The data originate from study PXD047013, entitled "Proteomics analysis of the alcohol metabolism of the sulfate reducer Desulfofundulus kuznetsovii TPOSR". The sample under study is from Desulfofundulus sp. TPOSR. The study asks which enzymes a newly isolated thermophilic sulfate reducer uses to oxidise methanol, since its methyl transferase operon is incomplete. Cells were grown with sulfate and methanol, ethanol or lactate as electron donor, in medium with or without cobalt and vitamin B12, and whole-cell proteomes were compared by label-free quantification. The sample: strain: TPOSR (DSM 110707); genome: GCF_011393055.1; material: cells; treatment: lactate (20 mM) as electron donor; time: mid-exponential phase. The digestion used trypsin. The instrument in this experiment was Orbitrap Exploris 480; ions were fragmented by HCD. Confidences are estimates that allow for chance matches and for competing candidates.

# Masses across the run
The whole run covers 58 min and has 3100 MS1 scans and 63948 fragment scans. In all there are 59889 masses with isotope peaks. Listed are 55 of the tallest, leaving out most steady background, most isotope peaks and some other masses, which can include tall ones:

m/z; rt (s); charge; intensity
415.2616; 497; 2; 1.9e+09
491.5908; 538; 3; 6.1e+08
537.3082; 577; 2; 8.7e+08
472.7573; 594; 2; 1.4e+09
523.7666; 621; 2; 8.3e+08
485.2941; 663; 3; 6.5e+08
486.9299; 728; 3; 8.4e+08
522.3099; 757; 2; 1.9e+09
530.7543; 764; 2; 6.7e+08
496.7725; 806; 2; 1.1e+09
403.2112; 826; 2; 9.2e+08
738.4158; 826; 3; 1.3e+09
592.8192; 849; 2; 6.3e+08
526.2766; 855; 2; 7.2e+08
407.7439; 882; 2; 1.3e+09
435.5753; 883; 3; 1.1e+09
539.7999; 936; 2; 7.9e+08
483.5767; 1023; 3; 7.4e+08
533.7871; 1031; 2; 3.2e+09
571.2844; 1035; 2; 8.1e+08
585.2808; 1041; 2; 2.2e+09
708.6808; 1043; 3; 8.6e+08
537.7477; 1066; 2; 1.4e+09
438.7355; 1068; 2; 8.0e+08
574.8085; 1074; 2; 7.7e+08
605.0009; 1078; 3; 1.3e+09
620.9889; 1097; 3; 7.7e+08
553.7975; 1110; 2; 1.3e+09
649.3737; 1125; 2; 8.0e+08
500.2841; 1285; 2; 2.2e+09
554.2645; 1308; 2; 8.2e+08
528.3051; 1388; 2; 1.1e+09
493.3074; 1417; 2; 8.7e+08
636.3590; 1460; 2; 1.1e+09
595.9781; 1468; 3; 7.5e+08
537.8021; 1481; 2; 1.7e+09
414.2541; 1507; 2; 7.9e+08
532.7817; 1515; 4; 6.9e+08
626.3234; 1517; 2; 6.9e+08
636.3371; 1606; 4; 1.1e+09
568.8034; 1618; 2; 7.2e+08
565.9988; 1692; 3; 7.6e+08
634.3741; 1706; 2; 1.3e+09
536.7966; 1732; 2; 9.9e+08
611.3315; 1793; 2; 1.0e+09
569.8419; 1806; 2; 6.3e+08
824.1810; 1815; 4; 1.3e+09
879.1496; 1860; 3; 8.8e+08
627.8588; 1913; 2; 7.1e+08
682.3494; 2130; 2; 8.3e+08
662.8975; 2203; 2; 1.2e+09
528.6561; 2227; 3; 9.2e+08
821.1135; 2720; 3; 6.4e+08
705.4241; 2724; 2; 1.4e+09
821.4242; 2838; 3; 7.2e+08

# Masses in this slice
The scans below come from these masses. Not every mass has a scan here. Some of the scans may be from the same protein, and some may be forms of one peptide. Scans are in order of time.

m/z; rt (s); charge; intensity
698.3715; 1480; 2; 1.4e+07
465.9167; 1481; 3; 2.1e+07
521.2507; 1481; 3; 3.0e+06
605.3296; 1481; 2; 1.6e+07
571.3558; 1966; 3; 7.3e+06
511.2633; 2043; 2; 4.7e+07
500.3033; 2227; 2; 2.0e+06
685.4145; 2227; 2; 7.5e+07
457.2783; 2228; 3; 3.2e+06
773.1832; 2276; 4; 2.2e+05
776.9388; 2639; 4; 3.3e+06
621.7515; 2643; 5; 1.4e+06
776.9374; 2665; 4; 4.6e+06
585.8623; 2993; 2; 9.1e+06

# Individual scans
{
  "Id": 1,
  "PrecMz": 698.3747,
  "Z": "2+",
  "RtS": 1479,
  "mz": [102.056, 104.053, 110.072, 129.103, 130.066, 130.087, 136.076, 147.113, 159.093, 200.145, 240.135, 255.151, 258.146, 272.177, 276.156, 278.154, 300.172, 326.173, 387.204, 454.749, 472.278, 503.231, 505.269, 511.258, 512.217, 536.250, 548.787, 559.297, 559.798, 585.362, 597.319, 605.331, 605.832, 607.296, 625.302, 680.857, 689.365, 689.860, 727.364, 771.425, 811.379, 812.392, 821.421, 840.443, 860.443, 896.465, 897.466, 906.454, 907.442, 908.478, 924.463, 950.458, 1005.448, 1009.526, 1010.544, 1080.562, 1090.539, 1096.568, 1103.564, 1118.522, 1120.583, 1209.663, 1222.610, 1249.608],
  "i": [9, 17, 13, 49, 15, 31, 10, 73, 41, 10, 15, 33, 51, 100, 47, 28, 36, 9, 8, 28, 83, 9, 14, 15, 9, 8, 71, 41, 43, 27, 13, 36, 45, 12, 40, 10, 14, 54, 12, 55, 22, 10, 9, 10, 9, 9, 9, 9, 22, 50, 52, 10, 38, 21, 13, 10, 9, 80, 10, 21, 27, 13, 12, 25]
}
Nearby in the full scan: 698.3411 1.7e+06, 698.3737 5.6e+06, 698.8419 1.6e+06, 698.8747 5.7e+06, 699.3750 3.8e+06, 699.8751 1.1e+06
Proposed sequence: WLSTHGELPVEK (prob. 90%)
From: sulfate adenylyltransferase (SAMN02745219_03055, A0A1M6L4S9, Desulfofundulus thermosubterraneus)
Peaks accounted for: 272.18 -> a2, 472.28 -> y4, 1096.57 -> y10, 147.11 -> y1, 548.79 -> y10^2+, 771.43 -> y7, 689.86 -> prec-NH3^2+, 924.46 -> b8, 258.15 -> y2-H2O, 908.48 -> y8, 129.10 -> y1-H2O, 276.16 -> y2, 605.83 -> y11^2+ 13C, 159.09 -> imm W, 625.30 -> b5, 300.17 -> b2, 605.33 -> y11^2+, 130.09 -> y1-NH3, 454.75 -> y8^2+, 1120.58 -> b10, 585.36 -> y5, 1249.61 -> b11, 811.38 -> b7, 1009.53 -> y9, 511.26 -> b9^2+, 505.27 -> y9^2+, 689.37 -> prec-H2O^2+, 110.07 -> imm H, 1209.66 -> y11, 597.32 -> a5, 607.30 -> b5-H2O, 326.17 -> int(PVE), 102.06 -> imm E, 906.45 -> b8-H2O, 897.47 -> a8 13C, 896.47 -> a8, 387.20 -> b3

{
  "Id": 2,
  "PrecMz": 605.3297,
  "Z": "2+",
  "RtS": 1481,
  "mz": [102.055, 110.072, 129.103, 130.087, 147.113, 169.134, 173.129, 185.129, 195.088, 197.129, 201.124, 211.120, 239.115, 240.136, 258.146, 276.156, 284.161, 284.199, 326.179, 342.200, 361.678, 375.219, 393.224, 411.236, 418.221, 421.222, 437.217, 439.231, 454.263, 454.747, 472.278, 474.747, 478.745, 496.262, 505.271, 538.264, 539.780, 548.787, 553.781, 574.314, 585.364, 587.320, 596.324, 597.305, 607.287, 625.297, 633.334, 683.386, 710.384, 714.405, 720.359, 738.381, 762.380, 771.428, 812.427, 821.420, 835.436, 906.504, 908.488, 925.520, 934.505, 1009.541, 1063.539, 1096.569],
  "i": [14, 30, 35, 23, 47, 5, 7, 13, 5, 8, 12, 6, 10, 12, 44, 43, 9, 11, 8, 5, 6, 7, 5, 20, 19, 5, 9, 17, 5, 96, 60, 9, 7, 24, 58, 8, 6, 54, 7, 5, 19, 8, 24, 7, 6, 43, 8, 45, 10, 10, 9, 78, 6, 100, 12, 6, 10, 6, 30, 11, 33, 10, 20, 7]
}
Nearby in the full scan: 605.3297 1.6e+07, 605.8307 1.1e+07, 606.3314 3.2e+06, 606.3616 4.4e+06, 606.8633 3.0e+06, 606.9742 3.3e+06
Compared with scan 1, this peptide measures about 186.09 Da lighter. The two peak together, so the shorter may have broken off the longer in the ion source. Shared peaks include scan 1's y5, y7, y8, y8^2+, y9, y9^2+, y10 and y10^2+. Shifted by that mass, divided by the ion's charge: scan 1's b7 to 625.30 (b6 here), b8 to 738.38 (b7 here), b9^2+ to 418.22 (b8^2+ here), b10 to 934.51 (b9 here), b11 to 1063.54 (b10 here).
Proposed sequence: LSTHGELPVEK (prob. 99%)
From: sulfate adenylyltransferase (SAMN02745219_03055, A0A1M6L4S9, Desulfofundulus thermosubterraneus)
Peaks accounted for: 771.43 -> y7, 454.75 -> y8^2+, 738.38 -> b7, 472.28 -> y4, 505.27 -> y9^2+, 548.79 -> y10^2+, 147.11 -> y1, 258.15 -> y2-H2O, 625.30 -> b6, 276.16 -> y2, 129.10 -> y1-H2O, 934.51 -> b9, 110.07 -> imm H, 908.49 -> y8, 596.32 -> prec-H2O^2+, 496.26 -> y9-H2O^2+, 130.09 -> y1-NH3, 411.24 -> a4, 1063.54 -> b10, 418.22 -> b8^2+, 585.36 -> y5, 439.23 -> b4, 102.06 -> imm E, 201.12 -> b2, 239.12 -> int(TH), 710.38 -> a7, 1009.54 -> y9, 835.44 -> b8, 714.41 -> y6, 284.16 -> b3-H2O, 437.22 -> int(HGEL), 197.13 -> int(PV), 597.31 -> a6, 1096.57 -> y10, 173.13 -> a2, 607.29 -> b6-H2O, 906.50 -> a9, 539.78 -> y10-H2O^2+, 211.12 -> int(TH-CO), 421.22 -> b4-H2O, 454.26 -> y4-H2O, 195.09 -> int(HG), 169.13 -> int(PV-CO)

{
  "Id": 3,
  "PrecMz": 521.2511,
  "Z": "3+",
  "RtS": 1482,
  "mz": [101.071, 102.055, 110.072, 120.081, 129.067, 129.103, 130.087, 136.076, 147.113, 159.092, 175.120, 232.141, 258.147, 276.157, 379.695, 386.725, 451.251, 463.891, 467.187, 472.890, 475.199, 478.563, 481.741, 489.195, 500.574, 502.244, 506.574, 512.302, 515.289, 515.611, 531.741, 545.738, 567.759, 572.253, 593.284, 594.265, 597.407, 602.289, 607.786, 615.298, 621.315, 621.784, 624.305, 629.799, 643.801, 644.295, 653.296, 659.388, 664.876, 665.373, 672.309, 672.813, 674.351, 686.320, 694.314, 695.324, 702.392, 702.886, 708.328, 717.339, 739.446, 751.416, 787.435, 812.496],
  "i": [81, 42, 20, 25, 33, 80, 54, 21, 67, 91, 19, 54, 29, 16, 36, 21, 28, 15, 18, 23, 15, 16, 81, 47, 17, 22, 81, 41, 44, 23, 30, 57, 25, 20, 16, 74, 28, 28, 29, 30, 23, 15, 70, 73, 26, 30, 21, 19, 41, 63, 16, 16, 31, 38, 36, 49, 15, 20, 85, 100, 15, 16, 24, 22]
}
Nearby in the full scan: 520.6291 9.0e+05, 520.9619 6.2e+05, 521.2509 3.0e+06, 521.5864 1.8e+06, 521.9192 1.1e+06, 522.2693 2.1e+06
Against scan 1, the neutral mass is about 166.00 Da heavier. The two peak together, so the shorter may have broken off the longer in the ion source. Recurring here: scan 1's y1 and y2. Moved by the same mass, divided by the ion's charge: that scan's b9^2+ to 594.27 (b11^2+ here).
Proposed sequence: GAWLSTHGELPVEK with a calcium ion in place of two protons (+37.947 Da) (unlocalised) (prob. 90%)
From: sulfate adenylyltransferase (SAMN02745219_03055, A0A1M6L4S9, Desulfofundulus thermosubterraneus)
Peaks accounted for: 717.34 -> y12^2+, 159.09 -> imm W, 708.33 -> b13^2+, 101.07 -> a2, 129.10 -> y1-H2O, 594.27 -> b11^2+, 624.31 -> y11^2+, 147.11 -> y1, 545.74 -> b10^2+, 130.09 -> y1-NH3, 489.20 -> b9^2+, 102.06 -> imm E, 129.07 -> b2, 615.30 -> y11-H2O^2+, 258.15 -> y2-H2O, 643.80 -> b12^2+, 567.76 -> y10^2+, 502.24 -> y13^3+, 110.07 -> imm H, 478.56 -> y12^3+, 276.16 -> y2

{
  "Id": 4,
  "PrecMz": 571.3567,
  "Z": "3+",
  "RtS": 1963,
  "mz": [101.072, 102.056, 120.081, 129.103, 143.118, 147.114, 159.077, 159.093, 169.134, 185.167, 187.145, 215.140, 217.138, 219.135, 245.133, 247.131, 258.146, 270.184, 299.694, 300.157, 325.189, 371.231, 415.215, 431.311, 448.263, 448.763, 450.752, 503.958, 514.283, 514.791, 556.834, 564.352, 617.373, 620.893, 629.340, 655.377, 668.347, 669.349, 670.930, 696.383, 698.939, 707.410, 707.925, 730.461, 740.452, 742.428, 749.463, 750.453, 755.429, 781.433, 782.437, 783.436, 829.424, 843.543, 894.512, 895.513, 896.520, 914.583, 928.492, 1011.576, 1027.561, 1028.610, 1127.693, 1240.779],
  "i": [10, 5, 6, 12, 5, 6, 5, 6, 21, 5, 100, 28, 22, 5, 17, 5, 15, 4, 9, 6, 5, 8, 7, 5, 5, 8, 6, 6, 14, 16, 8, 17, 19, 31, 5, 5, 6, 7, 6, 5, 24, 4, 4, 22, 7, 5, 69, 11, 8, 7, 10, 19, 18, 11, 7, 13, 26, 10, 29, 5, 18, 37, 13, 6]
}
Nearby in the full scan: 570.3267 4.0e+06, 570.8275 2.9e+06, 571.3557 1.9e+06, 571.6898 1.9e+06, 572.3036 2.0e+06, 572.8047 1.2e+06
Proposed sequence: TLTGVLVNAIIGEKRK (prob. 99%)
From: sulfate adenylyltransferase (SAMN02745219_03055, A0A1M6L4S9, Desulfofundulus thermosubterraneus)
Peaks accounted for: 187.15 -> a2, 749.46 -> y14^2+, 620.89 -> y11^2+, 215.14 -> b2, 698.94 -> y13^2+, 730.46 -> y6, 617.37 -> y5, 564.35 -> y10^2+, 258.15 -> int(EK), 1127.69 -> y10, 129.10 -> y1-H2O, 843.54 -> y7, 914.58 -> y8, 371.23 -> int(LTGV), 740.45 -> y14-H2O^2+, 1240.78 -> y11, 147.11 -> y1, 300.16 -> int(IGE), 431.31 -> y3, 102.06 -> imm E, 159.08 -> int(TG), 270.18 -> int(GVL)

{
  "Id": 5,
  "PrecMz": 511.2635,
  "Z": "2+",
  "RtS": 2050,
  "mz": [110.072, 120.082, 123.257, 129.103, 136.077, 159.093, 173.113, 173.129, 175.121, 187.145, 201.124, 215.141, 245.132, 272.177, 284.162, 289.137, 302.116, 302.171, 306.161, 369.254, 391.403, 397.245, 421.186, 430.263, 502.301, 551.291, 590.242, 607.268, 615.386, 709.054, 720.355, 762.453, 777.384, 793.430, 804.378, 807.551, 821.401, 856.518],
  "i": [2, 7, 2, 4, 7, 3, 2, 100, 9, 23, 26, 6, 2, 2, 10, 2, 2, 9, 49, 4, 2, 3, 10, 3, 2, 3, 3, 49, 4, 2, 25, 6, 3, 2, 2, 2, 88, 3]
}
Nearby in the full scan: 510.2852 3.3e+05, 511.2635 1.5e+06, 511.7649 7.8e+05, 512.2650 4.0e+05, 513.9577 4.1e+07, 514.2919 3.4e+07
Proposed sequence: SITLWDMR (prob. 99%)
From: sulfate adenylyltransferase (SAMN02745219_03055, A0A1M6L4S9, Desulfofundulus thermosubterraneus)
Peaks accounted for: 173.13 -> a2, 821.40 -> y6, 306.16 -> y2, 607.27 -> y4, 201.12 -> b2, 720.36 -> y5, 187.15 -> int(IT-CO), 284.16 -> b3-H2O, 421.19 -> y3, 302.17 -> b3, 175.12 -> y1, 215.14 -> int(IT), 397.25 -> b4-H2O, 159.09 -> imm W, 590.24 -> y4-NH3, 804.38 -> y6-NH3, 302.12 -> int(WD), 289.14 -> y2-NH3

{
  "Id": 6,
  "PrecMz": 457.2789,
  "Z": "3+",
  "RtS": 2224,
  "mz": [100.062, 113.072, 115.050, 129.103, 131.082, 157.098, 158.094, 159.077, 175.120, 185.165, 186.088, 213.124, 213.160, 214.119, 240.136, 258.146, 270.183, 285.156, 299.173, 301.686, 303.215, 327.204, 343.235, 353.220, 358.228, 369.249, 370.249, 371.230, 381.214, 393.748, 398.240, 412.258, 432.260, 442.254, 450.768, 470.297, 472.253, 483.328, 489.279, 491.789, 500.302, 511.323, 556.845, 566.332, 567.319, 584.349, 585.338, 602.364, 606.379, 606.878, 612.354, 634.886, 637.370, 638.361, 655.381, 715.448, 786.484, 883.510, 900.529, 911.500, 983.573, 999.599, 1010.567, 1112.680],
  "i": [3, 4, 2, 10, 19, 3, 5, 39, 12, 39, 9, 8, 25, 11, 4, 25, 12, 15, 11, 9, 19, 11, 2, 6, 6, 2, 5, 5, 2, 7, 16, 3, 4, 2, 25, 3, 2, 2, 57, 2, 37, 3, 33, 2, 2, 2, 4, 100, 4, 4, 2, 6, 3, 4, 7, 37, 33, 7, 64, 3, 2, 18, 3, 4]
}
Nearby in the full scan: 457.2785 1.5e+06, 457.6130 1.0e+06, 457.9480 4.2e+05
Proposed sequence: TGVLVNAIIGEKR (prob. 99%)
From: sulfate adenylyltransferase (SAMN02745219_03055, A0A1M6L4S9, Desulfofundulus thermosubterraneus)
Peaks accounted for: 602.36 -> y5, 900.53 -> y8, 489.28 -> y4, 185.17 -> int(VL-CO), 159.08 -> b2, 500.30 -> y9^2+, 715.45 -> y6, 556.85 -> y10^2+, 786.48 -> y7, 258.15 -> b3, 450.77 -> y8^2+, 213.16 -> int(VL), 131.08 -> a2, 303.22 -> y2, 999.60 -> y9, 398.24 -> int(LVNA), 285.16 -> int(VNA), 270.18 -> int(GVL), 175.12 -> y1, 299.17 -> int(NAI), 327.20 -> int(LVN), 214.12 -> int(VN), 129.10 -> int(GV-CO), 186.09 -> int(NA), 301.69 -> y5^2+, 393.75 -> y7^2+, 655.38 -> b7, 883.51 -> y8-NH3, 358.23 -> y6^2+, 353.22 -> b4-H2O, 634.89 -> y12^2+, 371.23 -> b4, 158.09 -> y1-NH3, 240.14 -> b3-H2O, 606.88 -> y11^2+ 13C, 1112.68 -> y10, 432.26 -> y3, 585.34 -> y5-NH3, 606.38 -> y11^2+, 637.37 -> b7-H2O, 412.26 -> int(NAII), 470.30 -> b5, 157.10 -> int(GV), 491.79 -> y9-NH3^2+, 567.32 -> b6-NH3, 442.25 -> y8-NH3^2+, 566.33 -> b6-H2O, 472.25 -> y4-NH3, 343.24 -> a4, 369.25 -> int(GVLV)

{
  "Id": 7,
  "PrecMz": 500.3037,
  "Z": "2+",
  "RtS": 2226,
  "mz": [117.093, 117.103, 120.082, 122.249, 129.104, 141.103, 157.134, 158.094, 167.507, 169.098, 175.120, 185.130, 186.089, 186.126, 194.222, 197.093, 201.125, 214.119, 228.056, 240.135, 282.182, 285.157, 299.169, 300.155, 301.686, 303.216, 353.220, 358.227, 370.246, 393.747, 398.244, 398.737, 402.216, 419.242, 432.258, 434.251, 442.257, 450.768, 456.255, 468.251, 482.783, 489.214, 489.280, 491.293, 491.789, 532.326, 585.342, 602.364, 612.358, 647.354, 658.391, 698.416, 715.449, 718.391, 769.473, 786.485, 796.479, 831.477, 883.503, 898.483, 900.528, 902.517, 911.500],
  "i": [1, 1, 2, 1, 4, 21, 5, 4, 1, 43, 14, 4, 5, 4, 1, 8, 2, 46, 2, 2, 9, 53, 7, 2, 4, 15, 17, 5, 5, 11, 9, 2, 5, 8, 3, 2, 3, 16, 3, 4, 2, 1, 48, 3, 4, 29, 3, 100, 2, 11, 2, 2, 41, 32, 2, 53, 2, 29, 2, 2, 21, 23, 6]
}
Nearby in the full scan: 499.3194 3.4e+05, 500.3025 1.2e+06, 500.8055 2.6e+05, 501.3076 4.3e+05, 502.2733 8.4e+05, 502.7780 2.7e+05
Against scan 6, the neutral mass is about 370.22 Da lighter. The two peak together, so the shorter may have broken off the longer in the ion source. Recurring here: scan 6's y5, y5^2+, y6, y6^2+, y7, y7^2+, y8 and y8^2+. Shifted by that mass: scan 6's b7 to 285.16 (b3 here).
Proposed sequence: VNAIIGEKR (prob. 99%)
From: sulfate adenylyltransferase (SAMN02745219_03055, A0A1M6L4S9, Desulfofundulus thermosubterraneus)
Peaks accounted for: 602.36 -> y5, 285.16 -> b3, 786.49 -> y7, 489.28 -> y4, 214.12 -> b2, 715.45 -> y6, 900.53 -> y8, 450.77 -> y8^2+, 303.22 -> y2, 175.12 -> y1, 393.75 -> y7^2+, 398.24 -> b4, 197.09 -> b2-NH3, 358.23 -> y6^2+, 186.09 -> int(NA), 370.25 -> a4, 157.13 -> int(AI-CO), 158.09 -> y1-NH3, 491.79 -> prec-NH3^2+, 186.13 -> a2, 301.69 -> y5^2+, 185.13 -> int(AI), 442.26 -> y8-NH3^2+, 585.34 -> y5-NH3, 432.26 -> y3, 491.29 -> prec-H2O^2+, 698.42 -> y6-NH3, 883.50 -> y8-NH3, 300.16 -> int(IGE)

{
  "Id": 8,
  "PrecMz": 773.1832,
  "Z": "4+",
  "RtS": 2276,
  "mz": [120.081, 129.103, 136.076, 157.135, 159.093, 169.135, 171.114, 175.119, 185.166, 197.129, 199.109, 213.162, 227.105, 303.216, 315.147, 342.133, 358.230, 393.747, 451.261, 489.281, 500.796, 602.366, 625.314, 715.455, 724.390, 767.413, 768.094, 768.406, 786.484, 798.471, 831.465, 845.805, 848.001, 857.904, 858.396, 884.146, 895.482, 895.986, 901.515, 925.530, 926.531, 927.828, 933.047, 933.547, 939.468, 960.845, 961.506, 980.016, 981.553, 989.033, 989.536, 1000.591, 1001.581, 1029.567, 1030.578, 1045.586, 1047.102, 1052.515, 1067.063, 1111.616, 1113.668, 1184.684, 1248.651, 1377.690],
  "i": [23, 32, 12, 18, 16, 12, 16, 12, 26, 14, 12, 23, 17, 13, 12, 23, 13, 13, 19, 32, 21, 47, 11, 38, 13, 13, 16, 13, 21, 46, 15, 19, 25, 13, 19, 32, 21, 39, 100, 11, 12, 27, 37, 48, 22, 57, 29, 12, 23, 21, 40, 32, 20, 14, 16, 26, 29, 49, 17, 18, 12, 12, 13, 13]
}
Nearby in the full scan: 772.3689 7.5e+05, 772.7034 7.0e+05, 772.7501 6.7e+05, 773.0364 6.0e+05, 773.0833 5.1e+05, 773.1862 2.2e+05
Compared with scan 6, the neutral mass is about 1719.89 Da heavier. Shared peaks include scan 6's y1, y2, y4, y5, y6, y6^2+, y7 and y7^2+.
Proposed sequence: GAWLSTHGELPVEKTLTGVLVN[+0.9840]AIIGEKR (prob. 90%)
From: sulfate adenylyltransferase (SAMN02745219_03055, A0A1M6L4S9, Desulfofundulus thermosubterraneus)
Peaks accounted for: 901.52 -> y8, 1052.52 -> b10, 602.37 -> y5, 989.54 -> b19^2+ 13C, 715.46 -> y6, 1000.59 -> y9, 489.28 -> y4, 500.80 -> y9^2+, 786.48 -> y7, 989.03 -> b19^2+, 451.26 -> y8^2+, 159.09 -> imm W, 1030.58 -> prec^3+, 1248.65 -> b12, 1377.69 -> b13, 358.23 -> y6^2+, 303.22 -> y2, 393.75 -> y7^2+, 175.12 -> y1, 315.15 -> b3, 1113.67 -> y10

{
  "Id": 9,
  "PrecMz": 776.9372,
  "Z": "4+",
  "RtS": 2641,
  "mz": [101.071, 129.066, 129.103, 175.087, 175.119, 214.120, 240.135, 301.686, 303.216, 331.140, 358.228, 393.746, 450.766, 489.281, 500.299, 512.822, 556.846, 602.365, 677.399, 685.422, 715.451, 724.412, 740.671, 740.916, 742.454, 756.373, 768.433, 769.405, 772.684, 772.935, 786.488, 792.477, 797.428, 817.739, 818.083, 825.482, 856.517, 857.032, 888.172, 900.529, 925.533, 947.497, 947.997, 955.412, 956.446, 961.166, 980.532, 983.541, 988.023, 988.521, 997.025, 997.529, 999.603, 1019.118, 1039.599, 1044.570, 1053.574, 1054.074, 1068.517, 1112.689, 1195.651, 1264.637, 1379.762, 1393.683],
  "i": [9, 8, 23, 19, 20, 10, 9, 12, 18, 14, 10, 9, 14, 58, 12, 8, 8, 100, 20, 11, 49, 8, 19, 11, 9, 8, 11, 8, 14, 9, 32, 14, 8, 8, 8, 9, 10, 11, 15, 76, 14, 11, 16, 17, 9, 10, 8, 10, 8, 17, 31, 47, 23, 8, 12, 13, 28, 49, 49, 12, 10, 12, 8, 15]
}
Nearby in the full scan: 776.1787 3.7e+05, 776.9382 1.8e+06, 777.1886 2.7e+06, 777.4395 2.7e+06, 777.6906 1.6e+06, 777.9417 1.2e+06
Compared with scan 8, this peptide measures about 15.02 Da heavier. Recurring here: that scan's y1, y2, y4, y5, y6, y6^2+, y7 and y7^2+.
Proposed sequence: GAW[+15.9949]LSTHGELPVEKTLTGVLVNAIIGEKR (prob. 90%)
From: sulfate adenylyltransferase (SAMN02745219_03055, A0A1M6L4S9, Desulfofundulus thermosubterraneus)
Peaks accounted for: 602.37 -> y5, 900.53 -> y8, 489.28 -> y4, 1068.52 -> b10, 715.45 -> y6, 1054.07 -> b20^2+ 13C, 997.53 -> b19^2+ 13C, 786.49 -> y7, 997.03 -> b19^2+, 1053.57 -> b20^2+, 999.60 -> y9, 175.12 -> y1, 303.22 -> y2, 988.52 -> b19-NH3^2+, 948.00 -> b18^2+ 13C, 1393.68 -> b13, 925.53 -> y26^3+, 331.14 -> b3, 450.77 -> y8^2+, 772.68 -> prec-NH3^4+, 792.48 -> y15^2+, 1044.57 -> b20-H2O^2+, 500.30 -> y9^2+, 301.69 -> y5^2+, 1264.64 -> b12, 1112.69 -> y10, 685.42 -> y13^2+, 947.50 -> b18^2+, 856.52 -> y16^2+, 358.23 -> y6^2+, 214.12 -> int(VN), 1195.65 -> b23^2+, 101.07 -> a2, 393.75 -> y7^2+, 772.94 -> prec-NH3^4+ 13C, 1019.12 -> y19^2+, 556.85 -> y10^2+, 988.02 -> b19-H2O^2+, 129.07 -> b2, 797.43 -> b23^3+

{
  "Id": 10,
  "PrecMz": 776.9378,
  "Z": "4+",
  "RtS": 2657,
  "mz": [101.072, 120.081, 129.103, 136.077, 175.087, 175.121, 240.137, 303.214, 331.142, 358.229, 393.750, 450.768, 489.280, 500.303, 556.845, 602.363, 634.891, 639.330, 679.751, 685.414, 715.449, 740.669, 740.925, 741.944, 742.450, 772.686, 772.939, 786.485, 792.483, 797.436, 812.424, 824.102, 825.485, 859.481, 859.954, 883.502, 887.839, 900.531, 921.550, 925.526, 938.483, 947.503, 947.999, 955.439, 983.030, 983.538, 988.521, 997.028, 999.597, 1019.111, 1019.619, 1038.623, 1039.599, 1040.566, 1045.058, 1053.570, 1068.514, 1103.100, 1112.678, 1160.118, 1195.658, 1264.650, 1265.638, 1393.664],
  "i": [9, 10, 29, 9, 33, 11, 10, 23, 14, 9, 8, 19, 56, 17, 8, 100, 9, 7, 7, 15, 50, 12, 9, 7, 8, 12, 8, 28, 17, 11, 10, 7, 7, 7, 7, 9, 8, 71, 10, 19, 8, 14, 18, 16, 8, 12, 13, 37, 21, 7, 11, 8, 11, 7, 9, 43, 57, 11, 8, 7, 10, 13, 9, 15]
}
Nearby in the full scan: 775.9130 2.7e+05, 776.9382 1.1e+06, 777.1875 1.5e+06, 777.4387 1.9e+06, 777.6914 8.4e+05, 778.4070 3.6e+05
The same precursor as scan 9 and at about the same time. Recurring here: scan 9's y9, y9^2+, y10, y10^2+, y13^2+, y15^2+, y19^2+ and y26^3+.
Proposed sequence: GAW[+15.9949]LSTHGELPVEKTLTGVLVNAIIGEKR (prob. 70%)
From: sulfate adenylyltransferase (SAMN02745219_03055, A0A1M6L4S9, Desulfofundulus thermosubterraneus), if the peptide is right
Peaks accounted for: 602.36 -> y5, 900.53 -> y8, 1068.51 -> b10, 489.28 -> y4, 715.45 -> y6, 1053.57 -> b20^2+, 997.03 -> b19^2+, 786.49 -> y7, 303.21 -> y2, 999.60 -> y9, 925.53 -> y26^3+, 450.77 -> y8^2+, 948.00 -> b18^2+ 13C, 792.48 -> y15^2+, 500.30 -> y9^2+, 955.44 -> b9, 1393.66 -> b13, 685.41 -> y13^2+, 947.50 -> b18^2+, 331.14 -> b3, 988.52 -> b19-NH3^2+, 1264.65 -> b12, 772.69 -> prec-NH3^4+, 1103.10 -> b21^2+, 1019.62 -> y19^2+ 13C, 175.12 -> y1, 797.44 -> b23^3+, 1195.66 -> b23^2+, 358.23 -> y6^2+, 1045.06 -> b20-NH3^2+, 883.50 -> y8-NH3, 101.07 -> a2, 634.89 -> y12^2+, 1112.68 -> y10, 393.75 -> y7^2+, 887.84 -> y25^3+, 772.94 -> prec-NH3^4+ 13C, 938.48 -> b18-H2O^2+, 556.85 -> y10^2+, 1019.11 -> y19^2+, 1160.12 -> b22^2+, 679.75 -> y19^3+, 859.95 -> b16-NH3^2+

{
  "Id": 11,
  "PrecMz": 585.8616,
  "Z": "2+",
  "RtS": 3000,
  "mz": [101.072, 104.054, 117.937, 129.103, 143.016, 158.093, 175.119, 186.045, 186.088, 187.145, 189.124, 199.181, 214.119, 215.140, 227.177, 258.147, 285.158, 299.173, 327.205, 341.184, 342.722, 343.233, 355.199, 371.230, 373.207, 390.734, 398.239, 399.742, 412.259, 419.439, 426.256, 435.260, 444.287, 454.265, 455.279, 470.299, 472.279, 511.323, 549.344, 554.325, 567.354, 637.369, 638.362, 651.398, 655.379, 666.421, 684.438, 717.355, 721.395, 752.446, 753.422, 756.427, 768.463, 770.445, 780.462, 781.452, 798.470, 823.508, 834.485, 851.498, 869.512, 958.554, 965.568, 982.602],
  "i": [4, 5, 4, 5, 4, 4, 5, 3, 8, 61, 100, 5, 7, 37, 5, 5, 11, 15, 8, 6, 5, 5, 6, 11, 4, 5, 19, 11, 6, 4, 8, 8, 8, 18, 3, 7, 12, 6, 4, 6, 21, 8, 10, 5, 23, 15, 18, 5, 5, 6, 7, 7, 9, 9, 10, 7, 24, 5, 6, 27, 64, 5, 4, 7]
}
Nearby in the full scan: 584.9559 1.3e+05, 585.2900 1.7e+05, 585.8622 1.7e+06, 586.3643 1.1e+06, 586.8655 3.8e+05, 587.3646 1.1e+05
Proposed sequence: TLTGVLVNAIIG (prob. 99%)
From: sulfate adenylyltransferase (SAMN02745219_03055, A0A1M6L4S9, Desulfofundulus thermosubterraneus)
Peaks accounted for: 189.12 -> y2, 869.51 -> b9, 187.15 -> a2, 215.14 -> b2, 851.50 -> b9-H2O, 798.47 -> b8, 567.35 -> b6-H2O, 398.24 -> int(LVNA), 454.27 -> b5-H2O, 684.44 -> b7, 666.42 -> b7-H2O, 299.17 -> int(NAI), 472.28 -> b5, 285.16 -> int(VNA), 371.23 -> int(LTGV), 780.46 -> b8-H2O, 444.29 -> a5, 186.09 -> int(NA), 327.21 -> int(LVN), 214.12 -> int(VN), 982.60 -> b10, 781.45 -> b8-NH3, 355.20 -> b4-H2O, 412.26 -> int(NAII), 227.18 -> int(II), 258.15 -> int(TGV), 199.18 -> int(II-CO), 373.21 -> b4, 965.57 -> b10-NH3, 158.09 -> int(NA-CO)

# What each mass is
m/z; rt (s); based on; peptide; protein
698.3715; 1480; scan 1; WLSTHGELPVEK; sulfate adenylyltransferase (A0A1M6L4S9)
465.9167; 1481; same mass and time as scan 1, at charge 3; WLSTHGELPVEK; sulfate adenylyltransferase (A0A1M6L4S9)
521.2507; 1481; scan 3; GAWLSTHGELPVEK with a calcium ion in place of two protons (+37.947 Da); the site is not settled; sulfate adenylyltransferase (A0A1M6L4S9)
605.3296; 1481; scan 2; LSTHGELPVEK; sulfate adenylyltransferase (A0A1M6L4S9)
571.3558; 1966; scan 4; TLTGVLVNAIIGEKRK; sulfate adenylyltransferase (A0A1M6L4S9)
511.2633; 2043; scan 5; SITLWDMR; sulfate adenylyltransferase (A0A1M6L4S9)
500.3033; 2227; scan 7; VNAIIGEKR; sulfate adenylyltransferase (A0A1M6L4S9)
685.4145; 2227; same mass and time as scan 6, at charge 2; TGVLVNAIIGEKR; sulfate adenylyltransferase (A0A1M6L4S9)
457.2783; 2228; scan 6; TGVLVNAIIGEKR; sulfate adenylyltransferase (A0A1M6L4S9)
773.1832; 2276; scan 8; GAWLSTHGELPVEKTLTGVLVN[+0.9840]AIIGEKR; sulfate adenylyltransferase (A0A1M6L4S9)
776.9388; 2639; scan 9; GAW[+15.9949]LSTHGELPVEKTLTGVLVNAIIGEKR; sulfate adenylyltransferase (A0A1M6L4S9)
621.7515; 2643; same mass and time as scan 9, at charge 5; GAW[+15.9949]LSTHGELPVEKTLTGVLVNAIIGEKR; sulfate adenylyltransferase (A0A1M6L4S9)
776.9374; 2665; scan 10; GAW[+15.9949]LSTHGELPVEKTLTGVLVNAIIGEKR (uncertain); sulfate adenylyltransferase (A0A1M6L4S9), if the peptide is right
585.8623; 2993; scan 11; TLTGVLVNAIIG; sulfate adenylyltransferase (A0A1M6L4S9)

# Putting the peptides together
- Scans 1, 2, 3, 4, 5, 6, 7, 8, 9 and 11: 9 peptides of sulfate adenylyltransferase (SAMN02745219_03055, A0A1M6L4S9, Desulfofundulus thermosubterraneus). These scans cover residues 208-237 and 266-273 of its 420 residues. Scan 10 may belong here too.